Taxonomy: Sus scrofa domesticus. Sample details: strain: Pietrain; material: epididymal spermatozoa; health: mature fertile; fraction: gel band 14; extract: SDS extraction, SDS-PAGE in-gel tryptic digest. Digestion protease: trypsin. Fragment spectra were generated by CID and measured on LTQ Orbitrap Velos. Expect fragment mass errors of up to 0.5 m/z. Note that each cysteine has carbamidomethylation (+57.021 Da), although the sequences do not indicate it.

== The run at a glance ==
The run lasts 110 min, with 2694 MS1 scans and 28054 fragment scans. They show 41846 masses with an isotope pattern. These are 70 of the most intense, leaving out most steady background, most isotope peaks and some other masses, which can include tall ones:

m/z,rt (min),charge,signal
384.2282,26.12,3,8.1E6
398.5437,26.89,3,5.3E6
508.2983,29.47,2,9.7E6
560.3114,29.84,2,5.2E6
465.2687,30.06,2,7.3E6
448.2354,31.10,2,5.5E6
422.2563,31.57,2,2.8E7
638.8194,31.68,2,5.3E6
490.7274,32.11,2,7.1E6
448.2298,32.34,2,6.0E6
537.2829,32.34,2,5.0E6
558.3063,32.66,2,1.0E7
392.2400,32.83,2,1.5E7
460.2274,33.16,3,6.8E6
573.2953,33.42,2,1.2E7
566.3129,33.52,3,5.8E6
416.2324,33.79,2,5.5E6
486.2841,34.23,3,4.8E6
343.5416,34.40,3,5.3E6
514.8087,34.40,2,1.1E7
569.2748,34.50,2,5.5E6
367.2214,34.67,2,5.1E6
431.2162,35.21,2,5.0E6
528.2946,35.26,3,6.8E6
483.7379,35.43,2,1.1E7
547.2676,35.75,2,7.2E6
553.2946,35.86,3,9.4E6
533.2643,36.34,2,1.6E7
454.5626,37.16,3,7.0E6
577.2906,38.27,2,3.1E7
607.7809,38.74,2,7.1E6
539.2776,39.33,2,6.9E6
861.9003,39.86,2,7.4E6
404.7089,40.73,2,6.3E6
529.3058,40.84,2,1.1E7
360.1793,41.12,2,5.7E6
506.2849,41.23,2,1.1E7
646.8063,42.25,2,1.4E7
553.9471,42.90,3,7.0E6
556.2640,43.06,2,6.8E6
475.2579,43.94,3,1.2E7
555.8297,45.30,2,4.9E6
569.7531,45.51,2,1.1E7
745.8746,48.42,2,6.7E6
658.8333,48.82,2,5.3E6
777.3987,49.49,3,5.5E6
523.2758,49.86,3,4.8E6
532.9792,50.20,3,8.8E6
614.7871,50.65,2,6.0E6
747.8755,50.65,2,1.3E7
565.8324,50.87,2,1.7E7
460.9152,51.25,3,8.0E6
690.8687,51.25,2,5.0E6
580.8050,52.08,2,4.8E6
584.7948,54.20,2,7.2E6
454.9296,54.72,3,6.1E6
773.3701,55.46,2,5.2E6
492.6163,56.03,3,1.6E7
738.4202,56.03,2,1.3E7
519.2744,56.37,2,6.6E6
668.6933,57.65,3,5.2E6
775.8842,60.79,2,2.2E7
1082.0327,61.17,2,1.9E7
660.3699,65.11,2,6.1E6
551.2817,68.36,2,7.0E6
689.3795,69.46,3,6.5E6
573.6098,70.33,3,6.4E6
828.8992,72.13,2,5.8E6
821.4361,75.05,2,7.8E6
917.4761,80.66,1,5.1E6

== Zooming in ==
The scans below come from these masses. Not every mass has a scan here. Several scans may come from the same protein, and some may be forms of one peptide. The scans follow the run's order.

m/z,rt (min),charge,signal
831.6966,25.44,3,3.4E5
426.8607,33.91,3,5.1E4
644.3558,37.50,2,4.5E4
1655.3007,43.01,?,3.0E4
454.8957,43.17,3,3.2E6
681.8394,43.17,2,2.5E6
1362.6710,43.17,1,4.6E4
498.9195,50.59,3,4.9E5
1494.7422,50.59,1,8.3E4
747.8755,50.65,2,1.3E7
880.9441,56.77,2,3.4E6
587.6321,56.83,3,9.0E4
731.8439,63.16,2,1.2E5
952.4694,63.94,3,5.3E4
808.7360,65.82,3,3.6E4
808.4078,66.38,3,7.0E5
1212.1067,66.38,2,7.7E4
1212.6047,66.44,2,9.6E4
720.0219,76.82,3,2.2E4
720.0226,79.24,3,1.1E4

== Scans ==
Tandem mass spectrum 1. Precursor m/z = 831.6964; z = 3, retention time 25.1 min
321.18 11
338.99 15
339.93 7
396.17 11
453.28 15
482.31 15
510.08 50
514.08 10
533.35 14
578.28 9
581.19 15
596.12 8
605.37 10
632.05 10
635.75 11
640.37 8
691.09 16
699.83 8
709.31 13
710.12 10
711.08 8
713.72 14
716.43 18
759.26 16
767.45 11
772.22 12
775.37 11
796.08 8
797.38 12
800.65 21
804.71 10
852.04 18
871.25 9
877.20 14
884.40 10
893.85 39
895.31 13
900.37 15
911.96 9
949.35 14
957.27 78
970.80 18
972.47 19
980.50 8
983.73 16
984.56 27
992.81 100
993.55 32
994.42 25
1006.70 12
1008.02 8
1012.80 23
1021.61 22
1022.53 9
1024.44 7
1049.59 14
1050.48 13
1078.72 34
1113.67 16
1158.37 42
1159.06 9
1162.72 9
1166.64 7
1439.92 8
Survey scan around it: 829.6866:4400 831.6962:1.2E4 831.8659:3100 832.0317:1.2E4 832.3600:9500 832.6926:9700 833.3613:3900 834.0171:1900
Candidates, best first:
#1 IGPQHAATNATHAGSQGGQQAGGGCC	99%
Source protein: RAB2A, member RAS oncogene family (RAB2A, A0A0B8RSC2)
What each peak is: 338.99 = y2, 396.17 = b4 or y3, 453.28 = y4, 510.08 = y5, 533.35 = b5, 581.19 = y6, 635.75 = b13^2+, 691.09 = y7-H2O, 709.31 = y7, 716.43 = y15^2+, 759.26 = b8-NH3, 800.65 = b17^2+, 877.20 = y9-NH3, 957.27 = b20^2+, 992.81 = b21^2+, 1049.59 = y22^2+ or b23^2+, 1113.67 = y23^2+, 1158.37 = b25^2+, 1166.64 = y12

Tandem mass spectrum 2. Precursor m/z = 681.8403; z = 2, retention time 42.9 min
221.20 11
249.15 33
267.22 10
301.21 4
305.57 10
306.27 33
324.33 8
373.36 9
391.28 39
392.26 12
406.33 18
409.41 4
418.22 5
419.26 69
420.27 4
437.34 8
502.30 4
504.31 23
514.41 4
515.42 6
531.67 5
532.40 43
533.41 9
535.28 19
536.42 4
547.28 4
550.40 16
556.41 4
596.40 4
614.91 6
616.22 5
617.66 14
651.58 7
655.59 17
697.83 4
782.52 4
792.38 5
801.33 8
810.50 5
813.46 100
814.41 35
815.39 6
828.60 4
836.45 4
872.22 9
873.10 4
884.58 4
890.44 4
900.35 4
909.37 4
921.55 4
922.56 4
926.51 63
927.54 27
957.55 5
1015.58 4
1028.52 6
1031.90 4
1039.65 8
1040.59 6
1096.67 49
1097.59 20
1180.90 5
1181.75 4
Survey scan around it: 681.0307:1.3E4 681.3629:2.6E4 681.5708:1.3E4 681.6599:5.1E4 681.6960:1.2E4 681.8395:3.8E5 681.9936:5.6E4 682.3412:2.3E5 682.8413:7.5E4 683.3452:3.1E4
Candidates, best first:
#1 EHGLIFMETSAK	99%
Source protein: RAB2A, member RAS oncogene family (RAB2A, A0A0B8RSC2)
What each peak is: 249.15 = b2-H2O, 267.22 = b2, 306.27 = b3-H2O, 324.33 = b3, 406.33 = y4, 409.41 = a4, 419.26 = b4-H2O, 437.34 = b4, 532.40 = b5-H2O, 533.41 = b5-H2O 13C, 535.28 = y5, 536.42 = y5 13C, 550.40 = b5, 617.66 = y11^2+, 810.50 = b7-H2O, 813.46 = y7, 814.41 = y7 13C, 828.60 = b7, 926.51 = y8, 927.54 = y8 13C, 957.55 = b8, 1039.65 = y9, 1096.67 = y10, 1097.59 = y10 13C

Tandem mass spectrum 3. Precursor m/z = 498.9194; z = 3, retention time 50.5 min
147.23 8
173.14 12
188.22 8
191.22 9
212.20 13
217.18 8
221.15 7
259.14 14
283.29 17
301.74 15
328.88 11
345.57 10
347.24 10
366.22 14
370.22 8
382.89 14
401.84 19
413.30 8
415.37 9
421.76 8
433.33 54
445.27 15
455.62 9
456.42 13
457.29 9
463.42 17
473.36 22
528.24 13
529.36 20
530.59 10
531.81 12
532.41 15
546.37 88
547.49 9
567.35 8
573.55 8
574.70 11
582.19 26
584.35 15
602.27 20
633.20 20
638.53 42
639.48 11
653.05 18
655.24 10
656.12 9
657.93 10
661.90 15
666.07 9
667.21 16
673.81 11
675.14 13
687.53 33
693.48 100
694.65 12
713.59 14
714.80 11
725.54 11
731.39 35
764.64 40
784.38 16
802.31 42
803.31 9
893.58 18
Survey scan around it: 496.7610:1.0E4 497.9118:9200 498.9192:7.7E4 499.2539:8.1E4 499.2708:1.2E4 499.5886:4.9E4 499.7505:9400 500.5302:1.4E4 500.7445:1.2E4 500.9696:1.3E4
Candidates, best first:
#1 TASNVEEAFINTAK	99%
Source protein: RAB2A, member RAS oncogene family (RAB2A, A0A0B8RSC2)
What each peak is: 147.23 = y1, 173.14 = b2, 217.18 = y4^2+, 347.24 = y6^2+, 366.22 = b7^2+, 382.89 = y7^2+, 401.84 = b8^2+, 433.33 = y4, 445.27 = a5, 473.36 = b5, 529.36 = y5-NH3, 531.81 = b10^2+, 546.37 = y5, 547.49 = y5 13C, 584.35 = b6-H2O, 602.27 = b6, 661.90 = y12^2+, 666.07 = b13-H2O^2+, 675.14 = b13^2+, 693.48 = y6, 694.65 = y6 13C, 731.39 = b7, 764.64 = y7, 802.31 = b8, 803.31 = b8 13C, 893.58 = y8

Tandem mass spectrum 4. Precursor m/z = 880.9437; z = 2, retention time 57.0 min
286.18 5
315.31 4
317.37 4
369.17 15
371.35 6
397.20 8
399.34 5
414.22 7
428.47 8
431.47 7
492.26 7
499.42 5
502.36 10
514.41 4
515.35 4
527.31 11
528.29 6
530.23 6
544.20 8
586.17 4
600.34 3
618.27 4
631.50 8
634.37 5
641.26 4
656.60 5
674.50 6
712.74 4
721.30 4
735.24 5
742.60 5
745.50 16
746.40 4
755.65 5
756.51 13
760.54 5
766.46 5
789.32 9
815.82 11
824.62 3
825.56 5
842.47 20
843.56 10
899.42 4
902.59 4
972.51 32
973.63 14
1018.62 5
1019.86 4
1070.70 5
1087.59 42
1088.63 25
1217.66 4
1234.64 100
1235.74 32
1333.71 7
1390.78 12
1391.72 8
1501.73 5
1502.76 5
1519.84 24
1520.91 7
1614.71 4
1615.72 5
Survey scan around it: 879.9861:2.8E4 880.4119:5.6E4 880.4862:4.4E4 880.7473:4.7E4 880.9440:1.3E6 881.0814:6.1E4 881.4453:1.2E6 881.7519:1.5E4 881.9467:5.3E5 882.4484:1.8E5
Candidates, best first:
#1 IQEGVFDINNEANGIK	99%
Source protein: RAB2A, member RAS oncogene family (RAB2A, A0A0B8RSC2)
What each peak is: 317.37 = y3, 371.35 = b3, 414.22 = y4-NH3, 428.47 = b4, 499.42 = a5, 502.36 = y5, 527.31 = b5, 544.20 = y10^2+, 631.50 = y6, 674.50 = b6, 745.50 = y7, 746.40 = y7 13C, 760.54 = y14^2+, 789.32 = b7, 824.62 = y15^2+, 842.47 = y8-NH3, 843.56 = y8-NH3 13C, 902.59 = b8, 972.51 = y9, 973.63 = y9 13C, 1087.59 = y10, 1088.63 = y10 13C, 1217.66 = y11-NH3, 1234.64 = y11, 1235.74 = y11 13C, 1333.71 = y12, 1390.78 = y13, 1391.72 = y13 13C, 1501.73 = b14, 1502.76 = y14-NH3, 1519.84 = y14, 1520.91 = y14 13C, 1614.71 = b15

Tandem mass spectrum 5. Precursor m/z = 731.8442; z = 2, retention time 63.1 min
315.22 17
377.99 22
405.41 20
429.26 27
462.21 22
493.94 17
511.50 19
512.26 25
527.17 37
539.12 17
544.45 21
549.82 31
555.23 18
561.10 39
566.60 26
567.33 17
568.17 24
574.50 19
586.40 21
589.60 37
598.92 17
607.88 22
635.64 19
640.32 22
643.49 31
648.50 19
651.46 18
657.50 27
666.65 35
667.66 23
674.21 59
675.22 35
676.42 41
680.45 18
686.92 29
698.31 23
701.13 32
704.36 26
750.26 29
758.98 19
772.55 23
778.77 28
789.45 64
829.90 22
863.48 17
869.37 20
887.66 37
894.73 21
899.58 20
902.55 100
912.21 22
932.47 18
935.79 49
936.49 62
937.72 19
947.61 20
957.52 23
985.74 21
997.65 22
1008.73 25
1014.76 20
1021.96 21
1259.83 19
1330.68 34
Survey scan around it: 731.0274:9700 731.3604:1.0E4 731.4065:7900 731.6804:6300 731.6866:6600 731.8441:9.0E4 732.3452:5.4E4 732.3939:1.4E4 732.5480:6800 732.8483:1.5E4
Against scan 4, the neutral mass is about 298.20 Da lighter. The peaks in common include scan 4's b5 and b8. Moved by the same mass: scan 4's y9 to 674.21 (y6 here), y11 to 936.49 (y8 here).
Candidates, best first:
#1 IQEGVFDINNEAN	99%
Source protein: RAB2A, member RAS oncogene family (RAB2A, A0A0B8RSC2)
What each peak is: 315.22 = y3-H2O, 429.26 = y4-H2O, 527.17 = b5, 561.10 = y5, 674.21 = y6, 789.45 = y7 or b7, 902.55 = b8, 936.49 = y8, 1259.83 = b11, 1330.68 = b12

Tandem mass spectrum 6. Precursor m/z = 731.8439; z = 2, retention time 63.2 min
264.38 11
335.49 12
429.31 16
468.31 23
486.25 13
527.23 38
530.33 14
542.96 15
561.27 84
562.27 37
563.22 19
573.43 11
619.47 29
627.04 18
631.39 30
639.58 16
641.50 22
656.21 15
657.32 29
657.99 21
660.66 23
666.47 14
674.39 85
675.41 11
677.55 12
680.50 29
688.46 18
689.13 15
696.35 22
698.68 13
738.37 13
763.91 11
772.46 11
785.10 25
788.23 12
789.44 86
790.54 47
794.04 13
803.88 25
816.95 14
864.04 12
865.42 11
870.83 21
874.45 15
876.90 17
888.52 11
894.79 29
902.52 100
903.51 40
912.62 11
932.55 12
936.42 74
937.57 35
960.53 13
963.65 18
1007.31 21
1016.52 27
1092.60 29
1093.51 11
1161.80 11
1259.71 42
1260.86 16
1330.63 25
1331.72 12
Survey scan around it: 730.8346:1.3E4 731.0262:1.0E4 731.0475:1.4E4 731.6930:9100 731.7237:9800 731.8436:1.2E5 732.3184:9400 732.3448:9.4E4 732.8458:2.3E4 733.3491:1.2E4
Same precursor as scan 5 and at about the same time. Shared peaks include scan 5's b5, b8, b11, b12, y5, y6 and y8.
Candidates, best first:
#1 IQEGVFDINNEAN	99%
Source protein: RAB2A, member RAS oncogene family (RAB2A, A0A0B8RSC2)
What each peak is: 527.23 = b5, 561.27 = y5, 562.27 = y5 13C, 657.32 = b6-NH3 or y6-NH3, 674.39 = y6, 675.41 = y6 13C, 789.44 = y7 or b7, 902.52 = b8, 903.51 = b8 13C, 936.42 = y8, 937.57 = y8 13C, 1016.52 = b9, 1092.60 = y10, 1093.51 = y10 13C, 1259.71 = b11, 1260.86 = b11 13C, 1330.63 = b12, 1331.72 = b12 13C

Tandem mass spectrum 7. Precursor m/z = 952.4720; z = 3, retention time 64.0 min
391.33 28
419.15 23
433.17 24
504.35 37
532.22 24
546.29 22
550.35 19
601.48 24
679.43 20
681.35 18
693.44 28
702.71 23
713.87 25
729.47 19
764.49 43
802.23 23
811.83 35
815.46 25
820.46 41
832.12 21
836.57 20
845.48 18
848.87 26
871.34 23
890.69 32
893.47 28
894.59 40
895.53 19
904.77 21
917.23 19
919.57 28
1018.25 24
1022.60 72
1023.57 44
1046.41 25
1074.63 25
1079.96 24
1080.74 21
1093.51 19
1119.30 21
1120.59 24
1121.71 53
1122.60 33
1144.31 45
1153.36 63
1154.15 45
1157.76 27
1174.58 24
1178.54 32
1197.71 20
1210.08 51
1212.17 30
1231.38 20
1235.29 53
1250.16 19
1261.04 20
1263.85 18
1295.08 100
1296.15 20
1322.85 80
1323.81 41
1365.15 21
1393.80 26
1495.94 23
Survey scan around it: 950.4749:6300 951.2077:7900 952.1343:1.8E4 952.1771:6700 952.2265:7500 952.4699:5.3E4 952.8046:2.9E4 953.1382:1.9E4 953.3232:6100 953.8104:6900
Candidates, best first:
#1 EHGLIFM[Oxidation]ETSAKTASNVEEAFINTAK isolated at M+1	55%
#2 EHGLIFM[Oxidation]ETSAKTASN[Deamidated]VEEAFINTAK	40%
Source protein: RAB2A, member RAS oncogene family (RAB2A, A0A0B8RSC2)
What each peak is for the leading candidate: 433.17 = y4, 546.29 = y5, 550.35 = b5, 679.43 = b6-H2O, 693.44 = y6, 764.49 = y7, 811.83 = y15^2+, 893.47 = y8, 917.23 = b17^2+, 1022.60 = y9, 1023.57 = y9 13C, 1046.41 = b19^2+ or a9, 1074.63 = b9, 1079.96 = y20^2+, 1121.71 = y10, 1122.60 = y10 13C, 1153.36 = y21^2+, 1210.08 = y22^2+, 1295.08 = y24^2+, 1322.85 = y12, 1323.81 = y12 13C, 1393.80 = y13

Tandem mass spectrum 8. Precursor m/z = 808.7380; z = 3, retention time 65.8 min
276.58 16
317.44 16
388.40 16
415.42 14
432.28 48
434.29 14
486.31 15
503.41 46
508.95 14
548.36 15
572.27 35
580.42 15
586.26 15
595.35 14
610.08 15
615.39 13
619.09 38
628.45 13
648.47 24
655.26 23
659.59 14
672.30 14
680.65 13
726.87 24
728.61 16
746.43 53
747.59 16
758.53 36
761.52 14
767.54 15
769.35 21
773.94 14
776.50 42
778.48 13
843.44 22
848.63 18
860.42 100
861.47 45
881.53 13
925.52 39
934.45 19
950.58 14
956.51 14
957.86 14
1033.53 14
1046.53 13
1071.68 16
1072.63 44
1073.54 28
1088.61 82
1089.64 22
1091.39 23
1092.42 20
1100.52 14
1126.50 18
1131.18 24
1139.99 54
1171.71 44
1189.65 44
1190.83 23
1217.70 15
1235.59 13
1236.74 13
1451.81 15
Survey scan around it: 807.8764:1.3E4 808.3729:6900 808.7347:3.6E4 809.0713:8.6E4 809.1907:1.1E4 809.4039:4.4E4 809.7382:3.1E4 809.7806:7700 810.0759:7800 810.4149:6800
Candidates, best first:
#1 EIYEKIQEGVFDINNEAN[Deamidated]GIK	98%
Source protein: RAB2A, member RAS oncogene family (RAB2A, A0A0B8RSC2)
What each peak is: 432.28 = y4, 486.31 = y5-NH3, 503.41 = y5, 595.35 = b10^2+, 615.39 = y6-NH3, 746.43 = y7, 747.59 = y7 13C, 758.53 = b6-H2O, 773.94 = b13-H2O^2+, 776.50 = b6, 843.44 = y8-NH3, 860.42 = y8, 861.47 = y8 13C, 881.53 = y16^2+, 956.51 = y9-NH3, 1033.53 = b8, 1072.63 = b9-H2O, 1088.61 = y10, 1089.64 = y10 13C, 1139.99 = b20^2+, 1189.65 = b10, 1190.83 = b10 13C, 1235.59 = y11, 1451.81 = b12

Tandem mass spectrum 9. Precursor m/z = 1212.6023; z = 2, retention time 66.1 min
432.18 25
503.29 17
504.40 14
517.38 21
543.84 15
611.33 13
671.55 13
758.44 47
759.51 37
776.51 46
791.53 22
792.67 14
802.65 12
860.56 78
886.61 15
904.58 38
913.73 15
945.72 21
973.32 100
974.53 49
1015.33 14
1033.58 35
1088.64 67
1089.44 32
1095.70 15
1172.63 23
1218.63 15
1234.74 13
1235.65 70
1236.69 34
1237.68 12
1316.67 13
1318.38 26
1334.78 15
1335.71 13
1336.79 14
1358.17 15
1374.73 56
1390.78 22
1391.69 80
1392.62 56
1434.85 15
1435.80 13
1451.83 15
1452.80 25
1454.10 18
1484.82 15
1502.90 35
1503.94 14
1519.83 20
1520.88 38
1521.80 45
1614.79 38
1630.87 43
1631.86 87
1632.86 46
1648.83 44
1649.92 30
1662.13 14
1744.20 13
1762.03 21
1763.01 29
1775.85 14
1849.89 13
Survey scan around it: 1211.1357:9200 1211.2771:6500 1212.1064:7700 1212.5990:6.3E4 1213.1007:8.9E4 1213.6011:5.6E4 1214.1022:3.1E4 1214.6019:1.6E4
The same neutral mass as scan 8, in a different charge state and at about the same time. Recurring here: scan 8's b6, b8, b12, y4, y5, y8, y10 and y11.
Candidates, best first:
#1 EIYEKIQEGVFDINNEAN[Deamidated]GIK	90%
Source protein: RAB2A, member RAS oncogene family (RAB2A, A0A0B8RSC2)
What each peak is: 432.18 = y4, 503.29 = y5, 517.38 = b4-H2O, 758.44 = b6-H2O, 776.51 = b6, 860.56 = y8, 886.61 = b7-H2O, 904.58 = b7, 945.72 = y17^2+, 1033.58 = b8, 1088.64 = y10, 1089.44 = y10 13C, 1172.63 = b10-NH3, 1218.63 = y11-NH3, 1235.65 = y11, 1236.69 = y11 13C, 1316.67 = y12-H2O, 1334.78 = y12, 1335.71 = y12 13C, 1336.79 = b11, 1374.73 = y13-NH3, 1391.69 = y13, 1392.62 = y13 13C, 1451.83 = b12, 1520.88 = y14, 1631.86 = y15-NH3, 1632.86 = y15-NH3 13C, 1648.83 = y15, 1649.92 = y15 13C, 1762.03 = y16, 1763.01 = y16 13C, 1775.85 = b15-NH3

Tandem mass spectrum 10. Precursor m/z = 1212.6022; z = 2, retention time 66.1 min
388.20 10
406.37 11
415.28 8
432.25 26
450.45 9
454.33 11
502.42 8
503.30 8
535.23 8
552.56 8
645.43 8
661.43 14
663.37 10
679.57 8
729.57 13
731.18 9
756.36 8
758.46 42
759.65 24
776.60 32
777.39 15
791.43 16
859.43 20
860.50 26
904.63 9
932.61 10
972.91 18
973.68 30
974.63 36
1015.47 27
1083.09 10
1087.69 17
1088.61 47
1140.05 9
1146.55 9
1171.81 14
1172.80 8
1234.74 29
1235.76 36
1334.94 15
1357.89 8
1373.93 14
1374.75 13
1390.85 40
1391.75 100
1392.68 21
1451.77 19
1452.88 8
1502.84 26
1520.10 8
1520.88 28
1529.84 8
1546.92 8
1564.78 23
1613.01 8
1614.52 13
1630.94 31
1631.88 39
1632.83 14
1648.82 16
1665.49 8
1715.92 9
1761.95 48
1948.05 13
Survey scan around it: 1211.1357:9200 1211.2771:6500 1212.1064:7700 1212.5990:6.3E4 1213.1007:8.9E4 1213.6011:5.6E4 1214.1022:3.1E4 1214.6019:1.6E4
The same precursor as scan 9 and at about the same time. Shared peaks include that scan's y8, y10, y11, y12, y13, y14, y15 and y16.
Candidates, best first:
#1 EIYEKIQEGVFDINNEAN[Deamidated]GIK	90%
Source protein: RAB2A, member RAS oncogene family (RAB2A, A0A0B8RSC2)
What each peak is: 388.20 = b3-H2O, 406.37 = b3, 415.28 = y4-NH3, 432.25 = y4, 503.30 = y5, 535.23 = b4, 645.43 = b5-H2O, 663.37 = b5, 758.46 = b6-H2O, 759.65 = b6-H2O 13C, 776.60 = b6, 860.50 = y8, 904.63 = b7, 973.68 = y9, 1015.47 = b8-H2O, 1088.61 = y10, 1171.81 = b10-H2O, 1172.80 = b10-H2O 13C, 1235.76 = y11, 1334.94 = y12, 1391.75 = y13, 1392.68 = y13 13C, 1451.77 = b12, 1452.88 = b12 13C, 1502.84 = y14-H2O, 1520.88 = y14, 1546.92 = b13-H2O, 1564.78 = b13, 1631.88 = y15-NH3, 1632.83 = y15-NH3 13C, 1648.82 = y15, 1761.95 = y16

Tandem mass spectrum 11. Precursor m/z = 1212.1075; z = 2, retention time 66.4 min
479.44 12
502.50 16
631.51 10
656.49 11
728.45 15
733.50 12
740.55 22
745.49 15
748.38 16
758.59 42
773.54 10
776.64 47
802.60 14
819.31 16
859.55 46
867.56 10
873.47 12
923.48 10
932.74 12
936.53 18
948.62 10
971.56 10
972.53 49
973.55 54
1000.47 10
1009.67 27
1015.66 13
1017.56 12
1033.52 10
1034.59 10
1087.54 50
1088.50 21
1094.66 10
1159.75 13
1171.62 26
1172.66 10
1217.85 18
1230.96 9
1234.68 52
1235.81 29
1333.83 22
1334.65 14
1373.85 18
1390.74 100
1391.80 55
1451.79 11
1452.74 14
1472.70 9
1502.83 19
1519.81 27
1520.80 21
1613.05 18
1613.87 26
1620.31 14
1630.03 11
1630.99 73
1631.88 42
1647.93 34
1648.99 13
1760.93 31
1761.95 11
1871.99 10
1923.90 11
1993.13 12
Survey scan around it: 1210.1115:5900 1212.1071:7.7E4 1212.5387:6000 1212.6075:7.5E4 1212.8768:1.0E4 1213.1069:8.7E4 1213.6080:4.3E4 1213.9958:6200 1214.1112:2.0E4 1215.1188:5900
Compared with scan 9, the neutral mass is about 0.99 Da lighter. Shared peaks include that scan's b6, b8 and b12.
Candidates, best first:
#1 EIYEKIQEGVFDINNEANGIK	99%
Source protein: RAB2A, member RAS oncogene family (RAB2A, A0A0B8RSC2)
What each peak is: 502.50 = y5, 631.51 = y6, 728.45 = y7-NH3, 745.49 = y7, 748.38 = a6, 758.59 = b6-H2O, 776.64 = b6, 859.55 = y8, 972.53 = y9, 1009.67 = y18^2+, 1015.66 = b8-H2O, 1033.52 = b8, 1087.54 = y10, 1088.50 = y10 13C, 1171.62 = b10-H2O, 1234.68 = y11, 1235.81 = y11 13C, 1333.83 = y12, 1334.65 = y12 13C, 1390.74 = y13, 1391.80 = y13 13C, 1451.79 = b12, 1502.83 = y14-NH3, 1519.81 = y14, 1520.80 = y14 13C, 1647.93 = y15, 1648.99 = y15 13C, 1760.93 = y16, 1761.95 = y16 13C, 1871.99 = y17-NH3, 1993.13 = b17

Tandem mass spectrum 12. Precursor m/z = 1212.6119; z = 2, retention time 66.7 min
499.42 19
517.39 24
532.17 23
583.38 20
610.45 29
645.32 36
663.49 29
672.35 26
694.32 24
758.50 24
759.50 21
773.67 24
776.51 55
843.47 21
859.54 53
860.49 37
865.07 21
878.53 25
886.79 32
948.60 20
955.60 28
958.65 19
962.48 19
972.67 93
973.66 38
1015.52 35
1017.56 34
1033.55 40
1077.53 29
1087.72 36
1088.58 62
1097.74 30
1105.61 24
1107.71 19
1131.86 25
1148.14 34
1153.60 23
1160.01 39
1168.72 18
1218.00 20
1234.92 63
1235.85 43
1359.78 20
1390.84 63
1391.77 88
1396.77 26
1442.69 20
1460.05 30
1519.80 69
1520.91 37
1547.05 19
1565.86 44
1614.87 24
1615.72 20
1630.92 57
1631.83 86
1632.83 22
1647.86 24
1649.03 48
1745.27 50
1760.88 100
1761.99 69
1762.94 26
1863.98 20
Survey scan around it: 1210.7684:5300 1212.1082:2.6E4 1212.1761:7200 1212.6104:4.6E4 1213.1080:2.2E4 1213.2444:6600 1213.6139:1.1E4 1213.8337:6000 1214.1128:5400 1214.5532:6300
Candidates, best first:
#1 EIYEKIQEGVFDINNEANGIK isolated at M+1	50%
#2 EIYEKIQEGVFDINNEAN[Deamidated]GIK	35%
Source protein: RAB2A, member RAS oncogene family (RAB2A, A0A0B8RSC2)
What each peak is for the leading candidate: 517.39 = b4-H2O, 645.32 = b5-H2O, 663.49 = b5, 758.50 = b6-H2O, 776.51 = b6, 859.54 = y8, 860.49 = y8 13C, 955.60 = y9-NH3, 972.67 = y9, 973.66 = y9 13C, 1015.52 = b8-H2O, 1033.55 = b8, 1087.72 = y10, 1234.92 = y11, 1235.85 = y11 13C, 1390.84 = y13, 1519.80 = y14, 1520.91 = y14 13C, 1647.86 = y15, 1760.88 = y16, 1761.99 = y16 13C

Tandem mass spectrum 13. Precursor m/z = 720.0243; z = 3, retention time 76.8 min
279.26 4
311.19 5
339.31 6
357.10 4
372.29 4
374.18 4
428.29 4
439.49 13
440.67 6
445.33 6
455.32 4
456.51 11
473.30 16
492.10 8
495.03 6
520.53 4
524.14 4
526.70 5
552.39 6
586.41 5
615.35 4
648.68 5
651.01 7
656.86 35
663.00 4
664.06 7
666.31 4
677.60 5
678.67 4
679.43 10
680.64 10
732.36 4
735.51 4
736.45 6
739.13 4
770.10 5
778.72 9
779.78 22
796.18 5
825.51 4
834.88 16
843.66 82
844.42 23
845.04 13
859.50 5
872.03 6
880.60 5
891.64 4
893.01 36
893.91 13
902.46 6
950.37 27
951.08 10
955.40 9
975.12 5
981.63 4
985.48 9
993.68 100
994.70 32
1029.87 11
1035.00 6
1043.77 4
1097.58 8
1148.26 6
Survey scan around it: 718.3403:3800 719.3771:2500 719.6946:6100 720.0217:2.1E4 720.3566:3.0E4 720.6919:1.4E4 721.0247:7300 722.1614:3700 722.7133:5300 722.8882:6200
Candidates, best first:
#1 TASNVEEAFIN[Deamidated]TAKEIYEK	75%
Source protein: RAB2A, member RAS oncogene family (RAB2A, A0A0B8RSC2), if the peptide is right
What each peak is: 357.10 = b4-NH3, 374.18 = b4, 439.49 = y3, 455.32 = b5-H2O, 473.30 = b5, 552.39 = y4, 656.86 = y17-H2O^3+, 778.72 = y13^2+, 834.88 = y14-NH3^2+ or y14-H2O^2+, 843.66 = y14^2+, 880.60 = y7, 893.01 = y15^2+, 950.37 = y16^2+, 981.63 = y8, 993.68 = y17^2+

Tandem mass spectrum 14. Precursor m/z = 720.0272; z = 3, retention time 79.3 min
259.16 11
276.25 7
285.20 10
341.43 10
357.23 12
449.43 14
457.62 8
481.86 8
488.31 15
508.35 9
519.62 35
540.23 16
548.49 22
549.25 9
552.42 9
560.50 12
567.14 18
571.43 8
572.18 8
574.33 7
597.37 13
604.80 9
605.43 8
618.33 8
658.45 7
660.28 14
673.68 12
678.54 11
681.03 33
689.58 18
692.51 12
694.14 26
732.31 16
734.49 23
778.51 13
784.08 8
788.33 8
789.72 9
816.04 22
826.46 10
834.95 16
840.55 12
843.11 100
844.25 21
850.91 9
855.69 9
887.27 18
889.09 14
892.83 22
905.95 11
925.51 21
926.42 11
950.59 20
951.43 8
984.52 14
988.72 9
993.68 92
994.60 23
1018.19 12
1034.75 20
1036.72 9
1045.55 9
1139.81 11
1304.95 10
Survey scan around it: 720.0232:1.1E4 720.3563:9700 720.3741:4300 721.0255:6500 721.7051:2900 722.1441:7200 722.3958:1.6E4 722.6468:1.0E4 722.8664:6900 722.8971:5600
Against scan 3, this peptide measures about 663.32 Da heavier. Moved by the same mass, divided by the ion's charge: that scan's y4^2+ to 548.49 (y9^2+ here), y6^2+ to 678.54 (y11^2+ here), y12^2+ to 993.68 (y17^2+ here).
Candidates, best first:
#1 TASN[Deamidated]VEEAFINTAKEIYEK	75%
Source protein: RAB2A, member RAS oncogene family (RAB2A, A0A0B8RSC2), if the peptide is right
What each peak is: 259.16 = y2-NH3, 276.25 = y2, 341.43 = y5^2+, 357.23 = b4-H2O, 519.62 = y13^3+, 548.49 = y9^2+, 552.42 = y4, 604.80 = y10^2+, 678.54 = y11^2+, 732.31 = b7, 778.51 = y13^2+, 843.11 = y14^2+, 892.83 = y15^2+, 993.68 = y17^2+

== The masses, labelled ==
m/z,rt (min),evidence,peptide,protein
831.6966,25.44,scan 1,IGPQHAATNATHAGSQGGQQAGGGCC,RAB2A
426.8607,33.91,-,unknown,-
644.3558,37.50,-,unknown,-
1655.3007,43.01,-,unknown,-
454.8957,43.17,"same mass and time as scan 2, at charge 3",EHGLIFMETSAK,RAB2A
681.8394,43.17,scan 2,EHGLIFMETSAK,RAB2A
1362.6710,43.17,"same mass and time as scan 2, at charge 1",EHGLIFMETSAK,RAB2A
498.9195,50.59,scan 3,TASNVEEAFINTAK,RAB2A
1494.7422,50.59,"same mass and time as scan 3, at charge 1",TASNVEEAFINTAK,RAB2A
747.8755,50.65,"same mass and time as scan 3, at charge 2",TASNVEEAFINTAK,RAB2A
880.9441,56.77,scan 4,IQEGVFDINNEANGIK,RAB2A
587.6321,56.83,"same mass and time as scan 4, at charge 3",IQEGVFDINNEANGIK,RAB2A
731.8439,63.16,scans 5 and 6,IQEGVFDINNEAN,RAB2A
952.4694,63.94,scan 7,EHGLIFM[Oxidation]ETSAKTASNVEEAFINTAK isolated at M+1 (uncertain),RAB2A
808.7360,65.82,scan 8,EIYEKIQEGVFDINNEAN[Deamidated]GIK,RAB2A
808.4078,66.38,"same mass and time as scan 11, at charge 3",EIYEKIQEGVFDINNEANGIK,RAB2A
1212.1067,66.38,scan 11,EIYEKIQEGVFDINNEANGIK,RAB2A
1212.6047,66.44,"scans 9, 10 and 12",EIYEKIQEGVFDINNEAN[Deamidated]GIK,RAB2A
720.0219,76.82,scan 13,TASNVEEAFIN[Deamidated]TAKEIYEK (uncertain),"RAB2A, if the peptide is right"
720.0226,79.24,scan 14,TASN[Deamidated]VEEAFINTAKEIYEK (uncertain),"RAB2A, if the peptide is right"

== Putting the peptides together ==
- Scans 1, 2, 3, 4, 5, 6, 7, 8, 9, 10, 11 and 12: 7 peptides of RAB2A, member RAS oncogene family (RAB2A, A0A0B8RSC2). These scans cover residues 140-212 of its 212 residues. Scans 13 and 14 may belong here too.